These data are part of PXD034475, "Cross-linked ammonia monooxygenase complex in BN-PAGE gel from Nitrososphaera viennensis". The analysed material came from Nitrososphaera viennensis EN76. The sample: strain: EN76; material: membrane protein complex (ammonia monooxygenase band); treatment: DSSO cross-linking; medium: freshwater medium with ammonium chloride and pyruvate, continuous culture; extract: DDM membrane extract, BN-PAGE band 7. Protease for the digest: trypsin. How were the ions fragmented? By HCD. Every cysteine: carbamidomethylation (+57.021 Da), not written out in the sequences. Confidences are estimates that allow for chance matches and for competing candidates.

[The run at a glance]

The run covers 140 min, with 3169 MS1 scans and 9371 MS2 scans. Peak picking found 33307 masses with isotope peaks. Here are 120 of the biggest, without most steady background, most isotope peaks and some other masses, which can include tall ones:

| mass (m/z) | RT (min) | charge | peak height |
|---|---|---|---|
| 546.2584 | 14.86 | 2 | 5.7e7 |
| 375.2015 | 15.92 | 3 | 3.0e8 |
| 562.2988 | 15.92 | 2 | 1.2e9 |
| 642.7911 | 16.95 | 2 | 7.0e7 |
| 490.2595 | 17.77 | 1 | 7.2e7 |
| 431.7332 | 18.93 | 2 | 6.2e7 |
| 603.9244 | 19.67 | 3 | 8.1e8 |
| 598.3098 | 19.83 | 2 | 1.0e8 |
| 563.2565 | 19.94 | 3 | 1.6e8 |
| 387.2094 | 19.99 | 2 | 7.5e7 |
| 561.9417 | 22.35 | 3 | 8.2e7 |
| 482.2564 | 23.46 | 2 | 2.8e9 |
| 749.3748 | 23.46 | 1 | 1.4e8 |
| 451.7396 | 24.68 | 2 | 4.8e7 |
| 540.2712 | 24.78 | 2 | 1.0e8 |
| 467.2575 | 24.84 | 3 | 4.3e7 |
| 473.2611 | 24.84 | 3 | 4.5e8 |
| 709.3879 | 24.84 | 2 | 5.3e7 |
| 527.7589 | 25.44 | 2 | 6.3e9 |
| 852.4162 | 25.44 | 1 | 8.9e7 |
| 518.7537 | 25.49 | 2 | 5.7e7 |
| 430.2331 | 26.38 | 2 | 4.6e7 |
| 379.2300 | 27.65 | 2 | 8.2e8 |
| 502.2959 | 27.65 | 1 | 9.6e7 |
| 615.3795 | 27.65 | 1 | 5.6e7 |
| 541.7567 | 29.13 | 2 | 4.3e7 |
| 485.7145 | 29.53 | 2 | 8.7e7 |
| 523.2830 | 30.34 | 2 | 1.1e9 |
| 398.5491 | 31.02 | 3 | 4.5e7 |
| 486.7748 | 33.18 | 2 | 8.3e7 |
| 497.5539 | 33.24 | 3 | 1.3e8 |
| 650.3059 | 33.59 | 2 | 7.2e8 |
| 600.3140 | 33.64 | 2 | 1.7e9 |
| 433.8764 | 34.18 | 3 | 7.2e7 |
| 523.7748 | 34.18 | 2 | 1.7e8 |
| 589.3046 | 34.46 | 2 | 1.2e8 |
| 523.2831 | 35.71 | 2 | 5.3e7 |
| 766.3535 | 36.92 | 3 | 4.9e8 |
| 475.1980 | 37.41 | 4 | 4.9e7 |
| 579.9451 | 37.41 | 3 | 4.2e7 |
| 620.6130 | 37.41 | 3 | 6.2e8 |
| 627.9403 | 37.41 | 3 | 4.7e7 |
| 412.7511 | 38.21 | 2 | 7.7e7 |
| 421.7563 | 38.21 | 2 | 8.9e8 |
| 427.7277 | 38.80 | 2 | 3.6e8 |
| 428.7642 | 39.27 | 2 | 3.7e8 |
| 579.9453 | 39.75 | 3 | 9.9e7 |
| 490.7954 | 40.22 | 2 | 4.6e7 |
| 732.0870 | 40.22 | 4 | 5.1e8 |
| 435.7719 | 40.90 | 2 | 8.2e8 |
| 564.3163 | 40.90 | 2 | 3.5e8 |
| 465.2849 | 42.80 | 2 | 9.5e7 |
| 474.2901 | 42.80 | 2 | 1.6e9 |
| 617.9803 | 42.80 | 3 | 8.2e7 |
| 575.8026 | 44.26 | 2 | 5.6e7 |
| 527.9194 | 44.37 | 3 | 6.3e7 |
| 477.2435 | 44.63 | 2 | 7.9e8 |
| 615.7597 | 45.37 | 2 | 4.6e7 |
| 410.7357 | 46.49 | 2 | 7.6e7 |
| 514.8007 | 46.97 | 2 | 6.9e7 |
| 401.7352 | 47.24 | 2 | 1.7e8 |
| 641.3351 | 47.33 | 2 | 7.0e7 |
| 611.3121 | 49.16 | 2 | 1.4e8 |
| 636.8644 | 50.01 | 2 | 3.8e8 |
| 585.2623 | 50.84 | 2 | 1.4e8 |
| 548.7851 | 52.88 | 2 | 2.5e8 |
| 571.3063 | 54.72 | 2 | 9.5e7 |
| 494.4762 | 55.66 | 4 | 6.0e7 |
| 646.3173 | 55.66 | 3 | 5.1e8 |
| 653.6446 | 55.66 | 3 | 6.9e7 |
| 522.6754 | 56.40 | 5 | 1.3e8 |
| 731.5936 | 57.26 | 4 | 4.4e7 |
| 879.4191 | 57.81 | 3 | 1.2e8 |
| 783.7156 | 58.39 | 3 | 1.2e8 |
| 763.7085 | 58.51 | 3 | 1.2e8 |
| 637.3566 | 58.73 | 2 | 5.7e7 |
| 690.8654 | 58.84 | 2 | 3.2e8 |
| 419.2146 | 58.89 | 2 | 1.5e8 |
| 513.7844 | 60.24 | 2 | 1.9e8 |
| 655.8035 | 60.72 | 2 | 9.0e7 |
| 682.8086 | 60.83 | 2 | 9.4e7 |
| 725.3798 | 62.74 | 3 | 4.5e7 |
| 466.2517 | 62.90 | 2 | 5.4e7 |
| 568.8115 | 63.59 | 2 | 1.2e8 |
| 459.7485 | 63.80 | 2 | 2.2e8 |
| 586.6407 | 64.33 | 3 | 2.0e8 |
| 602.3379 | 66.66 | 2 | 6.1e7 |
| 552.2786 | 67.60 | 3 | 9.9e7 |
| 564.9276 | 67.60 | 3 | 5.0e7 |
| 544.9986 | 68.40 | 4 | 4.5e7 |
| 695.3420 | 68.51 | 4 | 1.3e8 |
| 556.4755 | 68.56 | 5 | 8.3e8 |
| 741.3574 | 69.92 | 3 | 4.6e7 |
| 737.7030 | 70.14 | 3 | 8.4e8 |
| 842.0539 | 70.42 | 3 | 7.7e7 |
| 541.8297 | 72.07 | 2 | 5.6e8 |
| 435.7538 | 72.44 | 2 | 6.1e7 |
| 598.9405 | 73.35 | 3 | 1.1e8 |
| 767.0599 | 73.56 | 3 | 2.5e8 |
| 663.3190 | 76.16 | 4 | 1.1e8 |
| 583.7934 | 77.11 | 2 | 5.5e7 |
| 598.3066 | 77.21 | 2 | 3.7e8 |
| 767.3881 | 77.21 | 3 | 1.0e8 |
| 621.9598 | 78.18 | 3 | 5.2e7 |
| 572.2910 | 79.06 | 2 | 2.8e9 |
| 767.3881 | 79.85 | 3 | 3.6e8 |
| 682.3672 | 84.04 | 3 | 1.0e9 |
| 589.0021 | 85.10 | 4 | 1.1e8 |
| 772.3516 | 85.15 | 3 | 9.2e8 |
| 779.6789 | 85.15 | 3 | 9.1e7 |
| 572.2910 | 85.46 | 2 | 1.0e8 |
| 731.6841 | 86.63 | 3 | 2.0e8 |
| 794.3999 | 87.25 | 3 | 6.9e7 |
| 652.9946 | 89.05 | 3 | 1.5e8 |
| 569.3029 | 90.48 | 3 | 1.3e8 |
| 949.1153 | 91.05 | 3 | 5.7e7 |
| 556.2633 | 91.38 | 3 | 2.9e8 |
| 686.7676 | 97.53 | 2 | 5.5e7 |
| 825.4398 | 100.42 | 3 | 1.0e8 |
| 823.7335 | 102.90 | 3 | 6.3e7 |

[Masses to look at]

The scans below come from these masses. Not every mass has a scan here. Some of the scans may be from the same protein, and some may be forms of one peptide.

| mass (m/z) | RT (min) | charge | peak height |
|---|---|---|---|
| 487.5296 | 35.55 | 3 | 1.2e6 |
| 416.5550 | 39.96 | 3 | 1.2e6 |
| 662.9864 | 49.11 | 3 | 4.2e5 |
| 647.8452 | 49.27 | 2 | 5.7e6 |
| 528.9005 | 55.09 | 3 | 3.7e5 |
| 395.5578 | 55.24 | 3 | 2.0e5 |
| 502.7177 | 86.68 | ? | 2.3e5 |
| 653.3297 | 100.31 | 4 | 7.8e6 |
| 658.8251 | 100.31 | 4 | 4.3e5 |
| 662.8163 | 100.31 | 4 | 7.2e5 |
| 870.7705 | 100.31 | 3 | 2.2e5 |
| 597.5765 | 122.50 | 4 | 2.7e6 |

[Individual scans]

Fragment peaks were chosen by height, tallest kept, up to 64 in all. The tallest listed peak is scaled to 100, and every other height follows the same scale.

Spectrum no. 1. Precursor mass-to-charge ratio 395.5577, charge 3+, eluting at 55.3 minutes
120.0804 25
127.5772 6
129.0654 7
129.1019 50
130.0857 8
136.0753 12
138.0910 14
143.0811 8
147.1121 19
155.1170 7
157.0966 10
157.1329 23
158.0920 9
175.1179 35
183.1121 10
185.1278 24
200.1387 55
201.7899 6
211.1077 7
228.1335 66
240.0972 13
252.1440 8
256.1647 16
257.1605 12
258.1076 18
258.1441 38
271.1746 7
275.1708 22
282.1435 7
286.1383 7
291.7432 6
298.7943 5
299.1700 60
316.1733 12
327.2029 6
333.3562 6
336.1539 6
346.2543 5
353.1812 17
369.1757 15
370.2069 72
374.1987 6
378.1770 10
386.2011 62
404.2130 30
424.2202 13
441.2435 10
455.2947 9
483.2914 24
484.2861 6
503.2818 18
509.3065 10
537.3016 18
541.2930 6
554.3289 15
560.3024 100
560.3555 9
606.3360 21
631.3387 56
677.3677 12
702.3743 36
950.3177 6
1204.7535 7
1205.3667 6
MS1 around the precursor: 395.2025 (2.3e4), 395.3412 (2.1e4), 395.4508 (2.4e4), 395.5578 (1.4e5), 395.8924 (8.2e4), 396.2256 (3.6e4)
Interpretation: NLAAIAAGVEQK
Estimated confidence: secure
Fragment matches: AG internal (129.0654), y1-H2O (129.1019), y1-NH3 (130.0857), y2++ (138.0910), AA internal (143.0811), y1 (147.1121), GV internal (157.0966), LA-CO internal (157.1329), LA internal (185.1278), a2 (200.1387), b2-NH3 (211.1077), b2 (228.1335), EQ-H2O internal (240.0972), y4++ (252.1440), LAA internal (256.1647), y2-H2O (257.1605), EQ internal (258.1076), y2-NH3 (258.1441), a3 (271.1746), y2 (275.1708), b3-NH3 (282.1435), GVE internal (286.1383), b3 (299.1700), y6++ (316.1733), AAIA internal (327.2029), b4-NH3 (353.1812), b4 (370.2069), y3-H2O (386.2011), y3 (404.2130), a5 (455.2947), b5 (483.2914), y4 (503.2818), b6-NH3 (537.3016), b6 (554.3289), y5 (560.3024), y6 (631.3387), y7 (702.3743)

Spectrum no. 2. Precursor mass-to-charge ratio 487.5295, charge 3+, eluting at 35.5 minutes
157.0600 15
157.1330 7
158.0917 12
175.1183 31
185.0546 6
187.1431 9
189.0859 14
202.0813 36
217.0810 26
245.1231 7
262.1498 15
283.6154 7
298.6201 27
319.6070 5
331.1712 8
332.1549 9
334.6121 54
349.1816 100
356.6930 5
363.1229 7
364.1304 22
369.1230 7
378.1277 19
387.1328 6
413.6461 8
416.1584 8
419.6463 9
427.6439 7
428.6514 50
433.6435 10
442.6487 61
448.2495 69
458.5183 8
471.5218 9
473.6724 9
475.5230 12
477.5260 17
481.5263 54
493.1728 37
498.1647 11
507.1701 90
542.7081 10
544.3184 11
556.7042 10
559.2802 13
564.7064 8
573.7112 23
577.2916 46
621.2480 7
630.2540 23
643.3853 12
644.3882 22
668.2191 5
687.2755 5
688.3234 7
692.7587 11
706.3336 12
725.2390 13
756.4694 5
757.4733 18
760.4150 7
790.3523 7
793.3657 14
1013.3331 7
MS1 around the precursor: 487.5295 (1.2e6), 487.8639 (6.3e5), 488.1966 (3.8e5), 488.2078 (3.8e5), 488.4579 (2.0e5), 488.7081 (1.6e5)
Interpretation: SNLAEDSEEVSSR with a calcium ion in place of two protons (+37.947 Da) (unlocalised)
Estimated confidence: probable
Fragment matches: y1-NH3 (158.0917), y1 (175.1183), b2-NH3 (185.0546), SE-CO internal (189.0859), b2 (202.0813), SE internal (217.0810), y2-NH3 (245.1231), y2 (262.1498), y3-H2O (331.1712), y3-NH3 (332.1549), y3 (349.1816), y4 (448.2495), y12+++ (458.5183), y8++ (473.6724), precursor-H2O+++ (481.5263), y5-H2O (559.2802), y10-H2O++ (564.7064), y10++ (573.7112), y5 (577.2916), y11-H2O++ (621.2480), y11++ (630.2540), b6 (668.2191), y12++ (687.2755), y6-H2O (688.3234), y6 (706.3336), y7 (793.3657), b9 (1013.3331)

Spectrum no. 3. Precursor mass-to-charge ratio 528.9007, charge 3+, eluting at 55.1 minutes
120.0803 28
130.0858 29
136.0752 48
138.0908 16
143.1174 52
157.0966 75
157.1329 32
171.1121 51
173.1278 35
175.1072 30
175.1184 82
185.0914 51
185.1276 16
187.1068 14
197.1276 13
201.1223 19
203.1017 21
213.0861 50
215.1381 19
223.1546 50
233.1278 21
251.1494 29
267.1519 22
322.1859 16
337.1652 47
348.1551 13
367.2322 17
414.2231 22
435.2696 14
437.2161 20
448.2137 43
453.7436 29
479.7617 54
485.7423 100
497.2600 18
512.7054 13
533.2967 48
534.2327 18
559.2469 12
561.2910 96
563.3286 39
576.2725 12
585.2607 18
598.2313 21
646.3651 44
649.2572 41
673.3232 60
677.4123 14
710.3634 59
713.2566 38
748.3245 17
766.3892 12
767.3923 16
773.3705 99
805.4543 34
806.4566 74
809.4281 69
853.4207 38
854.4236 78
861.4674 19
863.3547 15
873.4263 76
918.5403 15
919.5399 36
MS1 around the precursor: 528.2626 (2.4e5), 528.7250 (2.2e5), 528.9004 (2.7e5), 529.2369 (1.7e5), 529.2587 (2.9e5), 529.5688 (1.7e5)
Interpretation: RAWFPDVDEM(ox)M(ox)R
Estimated confidence: secure
Fragment matches: imm F (120.0803), y1 (175.1184), b3 (414.2231), y8++ (512.7054), a4 (533.2967), y4-CH4SO (534.2327), b4 (561.2910), y4 (598.2313), y5-CH4SO (649.2572), y5 (713.2566), y6-CH4SO (748.3245), b6 (773.3705), b7-H2O (854.4236), y7-CH4SO (863.3547)

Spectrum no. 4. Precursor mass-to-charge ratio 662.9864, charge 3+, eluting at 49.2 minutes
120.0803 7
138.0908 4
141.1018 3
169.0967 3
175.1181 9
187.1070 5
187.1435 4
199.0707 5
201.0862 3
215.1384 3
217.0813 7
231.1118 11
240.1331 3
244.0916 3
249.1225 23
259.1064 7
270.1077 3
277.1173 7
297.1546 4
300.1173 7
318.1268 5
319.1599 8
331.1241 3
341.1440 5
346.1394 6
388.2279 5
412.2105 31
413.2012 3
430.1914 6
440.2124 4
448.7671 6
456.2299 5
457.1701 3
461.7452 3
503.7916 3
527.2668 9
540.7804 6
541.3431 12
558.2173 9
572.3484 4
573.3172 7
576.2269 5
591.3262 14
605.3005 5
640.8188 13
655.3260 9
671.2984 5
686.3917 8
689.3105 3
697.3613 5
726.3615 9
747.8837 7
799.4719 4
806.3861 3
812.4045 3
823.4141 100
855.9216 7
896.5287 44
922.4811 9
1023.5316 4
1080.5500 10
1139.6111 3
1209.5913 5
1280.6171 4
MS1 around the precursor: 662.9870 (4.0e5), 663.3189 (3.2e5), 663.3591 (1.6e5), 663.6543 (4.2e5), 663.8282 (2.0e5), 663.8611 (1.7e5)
Interpretation: EFSETLAEGTVPAQAGSHR
Estimated confidence: secure
Fragment matches: imm F (120.0803), PA-CO internal (141.1018), PA internal (169.0967), y1 (175.1181), TL-CO internal (187.1435), SE-H2O internal (199.0707), AE internal (201.0862), TL internal (215.1384), SE internal (217.0813), a2 (249.1225), b2-H2O (259.1064), b2 (277.1173), PAQ internal (297.1546), SET-H2O internal (300.1173), SET internal (318.1268), y6-H2O++ (319.1599), b3-H2O (346.1394), y8++ (412.2105), y4 (456.2299), y9++ (461.7452), y5 (527.2668), y11++ (540.7804), b5-H2O (576.2269), y12++ (605.3005), y13++ (640.8188), y6 (655.3260), b6-H2O (689.3105), y14++ (697.3613), y7 (726.3615), y15++ (747.8837), y8-NH3 (806.3861), y16++ (812.4045), y8 (823.4141), y17++ (855.9216), y9 (922.4811), y10 (1023.5316), y11 (1080.5500), y12 (1209.5913)

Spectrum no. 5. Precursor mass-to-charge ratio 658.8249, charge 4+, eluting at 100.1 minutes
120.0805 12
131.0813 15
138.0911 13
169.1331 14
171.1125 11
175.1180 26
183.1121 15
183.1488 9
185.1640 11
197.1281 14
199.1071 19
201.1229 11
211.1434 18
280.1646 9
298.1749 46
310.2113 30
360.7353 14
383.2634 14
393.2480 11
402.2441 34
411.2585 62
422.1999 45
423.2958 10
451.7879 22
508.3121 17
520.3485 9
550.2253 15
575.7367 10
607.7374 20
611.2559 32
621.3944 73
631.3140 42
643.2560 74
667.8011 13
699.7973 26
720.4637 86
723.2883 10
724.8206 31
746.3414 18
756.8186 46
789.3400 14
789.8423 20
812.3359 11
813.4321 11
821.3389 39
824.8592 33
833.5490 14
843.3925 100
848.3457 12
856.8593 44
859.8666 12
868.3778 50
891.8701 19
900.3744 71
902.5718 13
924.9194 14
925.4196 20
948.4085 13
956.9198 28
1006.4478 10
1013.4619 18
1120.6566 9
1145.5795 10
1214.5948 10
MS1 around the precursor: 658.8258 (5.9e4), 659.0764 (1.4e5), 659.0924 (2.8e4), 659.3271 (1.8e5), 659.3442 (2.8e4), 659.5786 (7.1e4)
Interpretation: TPVLPIVLSAENLADSM(ox)PDNDNIR with a sodium ion in place of a proton (+21.982 Da) (unlocalised)
Estimated confidence: probable
Fragment matches: PV-CO internal (169.1331), a2 (171.1125), y1 (175.1180), LS-H2O internal (183.1121), LP-CO internal (183.1488), PV internal (197.1281), b2 (199.1071), LS internal (201.1229), LP internal (211.1434), b3-H2O (280.1646), b3 (298.1749), PVL internal (310.2113), a4 (383.2634), b4-H2O (393.2480), y3 (402.2441), b4 (411.2585), y7++ (422.1999), VLPI internal (423.2958), b5 (508.3121), PVLPI internal (520.3485), y10-CH4SO++ (575.7367), y10++ (607.7374), y11-CH4SO++ (611.2559), b6 (621.3944), y5 (631.3140), y11++ (643.2560), y12-CH4SO++ (667.8011), y12++ (699.7973), b7 (720.4637), y13-CH4SO++ (724.8206), y6 (746.3414), y13++ (756.8186), y14-CH4SO++ (789.3400), y14-CH4SO++ 13C (789.8423), y14-H2O++ (812.3359), y14++ (821.3389), y15-CH4SO++ (824.8592), b8 (833.5490), y7 (843.3925), y15-NH3++ (848.3457), y15++ (856.8593), y16-CH4SO++ (868.3778), y16++ (900.3744), b9-H2O (902.5718), y17-CH4SO++ (924.9194), y17-CH4SO++ 13C (925.4196), y17-NH3++ (948.4085), y17++ (956.9198), y18++ (1006.4478), y9-CH4SO (1013.4619), b11 (1120.6566)

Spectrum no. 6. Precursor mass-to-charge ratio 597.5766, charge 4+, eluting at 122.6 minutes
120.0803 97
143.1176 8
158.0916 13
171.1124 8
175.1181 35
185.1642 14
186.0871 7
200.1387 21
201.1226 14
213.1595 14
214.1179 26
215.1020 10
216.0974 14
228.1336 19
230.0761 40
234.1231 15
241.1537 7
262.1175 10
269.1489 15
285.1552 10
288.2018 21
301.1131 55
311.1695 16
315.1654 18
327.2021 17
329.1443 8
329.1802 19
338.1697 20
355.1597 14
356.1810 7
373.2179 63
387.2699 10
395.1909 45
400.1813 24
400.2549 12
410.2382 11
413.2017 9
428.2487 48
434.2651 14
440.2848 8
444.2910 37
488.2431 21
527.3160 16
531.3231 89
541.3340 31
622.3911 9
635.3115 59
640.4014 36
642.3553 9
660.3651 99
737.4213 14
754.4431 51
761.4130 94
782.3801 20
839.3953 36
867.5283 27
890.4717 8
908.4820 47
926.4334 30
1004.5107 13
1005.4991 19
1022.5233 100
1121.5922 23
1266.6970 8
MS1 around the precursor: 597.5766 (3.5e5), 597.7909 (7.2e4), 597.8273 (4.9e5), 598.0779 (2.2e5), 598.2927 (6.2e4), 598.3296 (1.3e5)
Interpretation: ISQVLVNLVDNAVNFTESGVIR
Estimated confidence: secure
Fragment matches: imm F (120.0803), AV-CO internal (143.1176), y1-NH3 (158.0916), AV internal (171.1124), y1 (175.1181), VL-CO internal (185.1642), NA internal (186.0871), QV-CO internal (200.1387), b2 (201.1226), VL internal (213.1595), VN internal (214.1179), VD internal (215.1020), SQ internal (216.0974), QV internal (228.1336), DN internal (230.0761), NF-CO internal (234.1231), NF internal (262.1175), NAV internal (285.1552), y2 (288.2018), DNA internal (301.1131), b3-H2O (311.1695), SQV internal (315.1654), LVN internal (327.2021), VDN internal (329.1443), b3 (329.1802), y3 (387.2699), VDNA internal (400.1813), a4 (400.2549), b4-H2O (410.2382), b4 (428.2487), QVLV internal (440.2848), y4 (444.2910), y5 (531.3231), b5 (541.3340), b6-H2O (622.3911), b6 (640.4014), y6-H2O (642.3553), y6 (660.3651), b7-NH3 (737.4213), b7 (754.4431), y7 (761.4130), b8 (867.5283), y8-H2O (890.4717), y8 (908.4820), y9-H2O (1004.5107), y9-NH3 (1005.4991), y9 (1022.5233), y10 (1121.5922), b12 (1266.6970)

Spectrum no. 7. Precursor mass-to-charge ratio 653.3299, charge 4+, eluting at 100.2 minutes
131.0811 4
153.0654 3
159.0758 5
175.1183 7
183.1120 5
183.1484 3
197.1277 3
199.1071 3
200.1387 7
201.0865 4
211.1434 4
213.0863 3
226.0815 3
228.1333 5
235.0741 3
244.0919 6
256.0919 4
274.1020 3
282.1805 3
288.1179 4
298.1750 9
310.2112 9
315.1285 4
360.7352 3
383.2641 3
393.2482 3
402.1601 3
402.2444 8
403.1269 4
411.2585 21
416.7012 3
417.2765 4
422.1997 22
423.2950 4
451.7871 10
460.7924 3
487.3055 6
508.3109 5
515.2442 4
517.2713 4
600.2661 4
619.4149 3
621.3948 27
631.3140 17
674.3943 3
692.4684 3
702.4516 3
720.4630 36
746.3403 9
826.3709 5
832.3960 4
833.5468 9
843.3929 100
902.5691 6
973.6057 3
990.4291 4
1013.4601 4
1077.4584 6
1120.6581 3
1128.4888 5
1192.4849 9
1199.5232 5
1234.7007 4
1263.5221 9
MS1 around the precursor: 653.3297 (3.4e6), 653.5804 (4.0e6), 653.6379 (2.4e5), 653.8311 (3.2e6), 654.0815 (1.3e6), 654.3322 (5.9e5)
Against scan 5, the neutral mass is about 21.98 Da lighter. Shared peaks include that scan's b8, b11, y1, y3, y5, y6, y7 and y7++.
Interpretation: TPVLPIVLSAENLADSM(ox)PDNDNIR
Estimated confidence: secure
Fragment matches: SA-CO internal (131.0811), SA internal (159.0758), y1 (175.1183), LP-CO internal (183.1484), PV internal (197.1277), b2 (199.1071), NL-CO internal (200.1387), AE internal (201.0865), LP internal (211.1434), PD internal (213.0863), EN-H2O internal (226.0815), NL internal (228.1333), SM(ox) internal (235.0741), EN internal (244.0919), ADS-H2O internal (256.0919), ADS internal (274.1020), SAE internal (288.1179), b3 (298.1750), PVL internal (310.2112), AEN internal (315.1285), a4 (383.2641), b4-H2O (393.2482), SAEN internal (402.1601), y3 (402.2444), b4 (411.2585), y7++ (422.1997), VLPI internal (423.2950), b5 (508.3109), y4 (517.2713), PVLPIV internal (619.4149), b6 (621.3948), y5 (631.3140), a7 (692.4684), b7-H2O (702.4516), b7 (720.4630), y6 (746.3403), y7-NH3 (826.3709), b8 (833.5468), y7 (843.3929), b9-H2O (902.5691), b10-H2O (973.6057), y8 (990.4291), y9-CH4SO (1013.4601), y9 (1077.4584), b11 (1120.6581), y10-CH4SO (1128.4888), y10 (1192.4849), y11-CH4SO (1199.5232), b12 (1234.7007), y11 (1263.5221)

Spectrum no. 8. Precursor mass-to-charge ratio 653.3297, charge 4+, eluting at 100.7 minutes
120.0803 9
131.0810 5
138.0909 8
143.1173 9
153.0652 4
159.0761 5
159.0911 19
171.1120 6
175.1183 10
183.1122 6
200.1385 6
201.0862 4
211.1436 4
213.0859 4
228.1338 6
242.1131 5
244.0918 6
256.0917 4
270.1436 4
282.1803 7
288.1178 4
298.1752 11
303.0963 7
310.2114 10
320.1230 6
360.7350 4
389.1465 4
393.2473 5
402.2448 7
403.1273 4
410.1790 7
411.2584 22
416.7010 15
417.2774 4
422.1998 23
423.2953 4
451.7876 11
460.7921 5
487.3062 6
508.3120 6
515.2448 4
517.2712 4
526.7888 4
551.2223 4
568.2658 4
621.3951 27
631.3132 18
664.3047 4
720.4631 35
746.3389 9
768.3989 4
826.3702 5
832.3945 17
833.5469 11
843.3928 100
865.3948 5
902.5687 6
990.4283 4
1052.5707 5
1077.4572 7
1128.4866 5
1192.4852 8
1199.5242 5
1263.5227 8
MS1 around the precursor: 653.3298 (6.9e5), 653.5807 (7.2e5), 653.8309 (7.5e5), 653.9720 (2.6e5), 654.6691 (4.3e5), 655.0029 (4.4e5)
The same precursor as scan 7. Shared peaks include scan 7's y5, y6, y7, y7++, y8, y9, y10 and y11.
Interpretation: TPVLPIVLSAENLADSM(ox)PDNDNIR
Estimated confidence: secure
Fragment matches: SA-CO internal (131.0810), SA internal (159.0761), a2 (171.1120), y1 (175.1183), NL-CO internal (200.1385), AE internal (201.0862), LP internal (211.1436), PD internal (213.0859), NL internal (228.1338), EN internal (244.0918), SAE internal (288.1178), b3 (298.1752), PVL internal (310.2114), b4-H2O (393.2473), y3 (402.2448), b4 (411.2584), y7++ (422.1998), VLPI internal (423.2953), b5 (508.3120), y4 (517.2712), b6 (621.3951), y5 (631.3132), b7 (720.4631), y6 (746.3389), y7-NH3 (826.3702), b8 (833.5469), y7 (843.3928), b9-H2O (902.5687), y8 (990.4283), y9 (1077.4572), y10-CH4SO (1128.4866), y10 (1192.4852), y11-CH4SO (1199.5242), y11 (1263.5227)

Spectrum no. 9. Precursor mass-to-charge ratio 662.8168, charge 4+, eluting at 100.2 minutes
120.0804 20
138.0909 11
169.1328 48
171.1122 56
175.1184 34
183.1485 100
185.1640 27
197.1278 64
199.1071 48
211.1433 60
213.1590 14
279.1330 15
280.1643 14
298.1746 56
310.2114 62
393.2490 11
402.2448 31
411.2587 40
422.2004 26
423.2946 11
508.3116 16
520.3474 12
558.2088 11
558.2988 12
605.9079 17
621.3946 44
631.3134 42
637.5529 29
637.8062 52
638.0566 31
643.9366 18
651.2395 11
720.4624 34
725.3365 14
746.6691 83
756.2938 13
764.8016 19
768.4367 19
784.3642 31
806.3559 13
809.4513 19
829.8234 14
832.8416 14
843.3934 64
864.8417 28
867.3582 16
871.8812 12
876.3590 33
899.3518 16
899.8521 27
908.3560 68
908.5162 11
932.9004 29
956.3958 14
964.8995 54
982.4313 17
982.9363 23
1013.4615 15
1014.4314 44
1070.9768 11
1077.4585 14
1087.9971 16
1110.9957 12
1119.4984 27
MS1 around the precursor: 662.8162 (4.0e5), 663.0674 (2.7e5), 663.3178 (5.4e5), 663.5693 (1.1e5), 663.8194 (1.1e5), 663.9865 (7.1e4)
Against scan 7, this peptide measures about 37.95 Da heavier. The peaks in common include that scan's b6, b7, y1, y3, y5, y7, y7++ and y9.
Interpretation: TPVLPIVLSAENLADSM(ox)PDNDNIR, carrying a calcium ion in place of two protons (+37.947 Da) at an undetermined site
Estimated confidence: probable
Fragment matches: PV-CO internal (169.1328), a2 (171.1122), y1 (175.1184), LP-CO internal (183.1485), VL-CO internal (185.1640), PV internal (197.1278), b2 (199.1071), LP internal (211.1433), VL internal (213.1590), b3-H2O (280.1643), b3 (298.1746), PVL internal (310.2114), b4-H2O (393.2490), y3 (402.2448), b4 (411.2587), y7++ (422.2004), VLPI internal (423.2946), b5 (508.3116), PVLPI internal (520.3474), b6 (621.3946), y5 (631.3134), y23++++ (637.5529), y23++++ 13C (637.8062), y23++++ 13C2 (638.0566), y11++ (651.2395), b7 (720.4624), y13-NH3++ (756.2938), y13++ (764.8016), y15-CH4SO++ (832.8416), y7 (843.3934), y15++ (864.8417), y16-CH4SO++ (876.3590), y16-H2O++ (899.3518), y16-NH3++ (899.8521), y16++ (908.3560), y17-CH4SO++ (932.9004), y17++ (964.8995), y18-CH4SO++ (982.4313), y18-CH4SO++ 13C (982.9363), y9-CH4SO (1013.4615), y18++ (1014.4314), y19++ (1070.9768), y9 (1077.4585), y20-NH3++ (1110.9957), y20++ (1119.4984)

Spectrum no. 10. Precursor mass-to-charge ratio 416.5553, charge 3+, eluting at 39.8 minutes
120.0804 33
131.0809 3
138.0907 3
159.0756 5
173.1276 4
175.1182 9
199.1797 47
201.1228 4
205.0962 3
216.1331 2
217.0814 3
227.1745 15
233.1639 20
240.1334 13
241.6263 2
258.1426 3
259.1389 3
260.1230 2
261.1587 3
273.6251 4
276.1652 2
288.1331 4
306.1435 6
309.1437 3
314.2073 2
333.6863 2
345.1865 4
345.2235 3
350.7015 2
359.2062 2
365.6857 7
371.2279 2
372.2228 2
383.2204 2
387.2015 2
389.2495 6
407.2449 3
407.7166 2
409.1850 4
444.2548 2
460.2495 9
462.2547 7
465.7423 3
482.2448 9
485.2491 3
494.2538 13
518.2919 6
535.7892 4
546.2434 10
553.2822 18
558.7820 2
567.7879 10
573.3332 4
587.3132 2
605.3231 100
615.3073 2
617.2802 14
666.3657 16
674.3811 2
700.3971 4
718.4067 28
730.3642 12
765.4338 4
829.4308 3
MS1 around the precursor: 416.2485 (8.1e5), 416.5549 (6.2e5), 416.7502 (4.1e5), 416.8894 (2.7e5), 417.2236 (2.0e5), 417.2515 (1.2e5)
Interpretation: IFGTVLAHSM(ox)R
Estimated confidence: secure
Fragment matches: imm F (120.0804), y1 (175.1182), y3++ (205.0962), a2 (233.1639), GTV-H2O internal (240.1334), y4-CH4SO++ (241.6263), GTV internal (258.1426), b2 (261.1587), y4++ (273.6251), FGT-H2O internal (288.1331), FGT internal (306.1435), y5++ (309.1437), TVL internal (314.2073), y6-CH4SO++ (333.6863), y3-CH4SO (345.1865), y6++ (365.6857), GTVL internal (371.2279), y3 (409.1850), y9-CH4SO++ (462.2547), y8++ (465.7423), y4-CH4SO (482.2448), y9-H2O++ (485.2491), y9++ (494.2538), b5 (518.2919), y10-CH4SO++ (535.7892), y4 (546.2434), y5-CH4SO (553.2822), y10-H2O++ (558.7820), y10++ (567.7879), y5 (617.2802), y6-CH4SO (666.3657), y6 (730.3642), y7-CH4SO (765.4338), y7 (829.4308)

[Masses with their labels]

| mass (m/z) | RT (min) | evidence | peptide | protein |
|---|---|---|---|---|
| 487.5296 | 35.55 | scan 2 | SNLAEDSEEVSSR with a calcium ion in place of two protons (+37.947 Da); the site is not settled | histidine kinase (A0A060HFY7) |
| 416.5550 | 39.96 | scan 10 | IFGTVLAHSM(ox)R | atpC |
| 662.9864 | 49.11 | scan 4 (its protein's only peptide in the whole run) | EFSETLAEGTVPAQAGSHR | Uncharacterized protein (A0A060HVK9) (rests on one peptide) |
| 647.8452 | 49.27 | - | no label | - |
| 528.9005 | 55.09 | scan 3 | RAWFPDVDEM(ox)M(ox)R | hsp20-4 |
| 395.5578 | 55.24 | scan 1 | NLAAIAAGVEQK | atpC |
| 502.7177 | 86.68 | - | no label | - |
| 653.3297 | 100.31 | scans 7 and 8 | TPVLPIVLSAENLADSM(ox)PDNDNIR | histidine kinase (A0A060HFY7) |
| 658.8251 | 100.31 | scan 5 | TPVLPIVLSAENLADSM(ox)PDNDNIR, carrying a sodium ion in place of a proton (+21.982 Da) at an undetermined site | histidine kinase (A0A060HFY7) |
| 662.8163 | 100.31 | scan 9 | TPVLPIVLSAENLADSM(ox)PDNDNIR and a calcium ion in place of two protons (+37.947 Da), position not fixed by the fragments | histidine kinase (A0A060HFY7) |
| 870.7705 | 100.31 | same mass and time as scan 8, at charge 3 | TPVLPIVLSAENLADSM(ox)PDNDNIR | histidine kinase (A0A060HFY7) |
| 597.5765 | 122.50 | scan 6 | ISQVLVNLVDNAVNFTESGVIR | histidine kinase (A0A060HFY7) |

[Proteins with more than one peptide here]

- Scans 1 and 10: 2 peptides of Archaeal A1A0-type ATP synthase, subunit C (atpC, A0A060HTY0). These scans cover residues 11-21 and 326-337 of its 353 residues.
- Scans 2, 5, 6, 7, 8 and 9: 3 peptides of histidine kinase (NVIE_001040, A0A060HFY7). These scans cover residues 51-63, 384-407 and 486-507 of its 590 residues.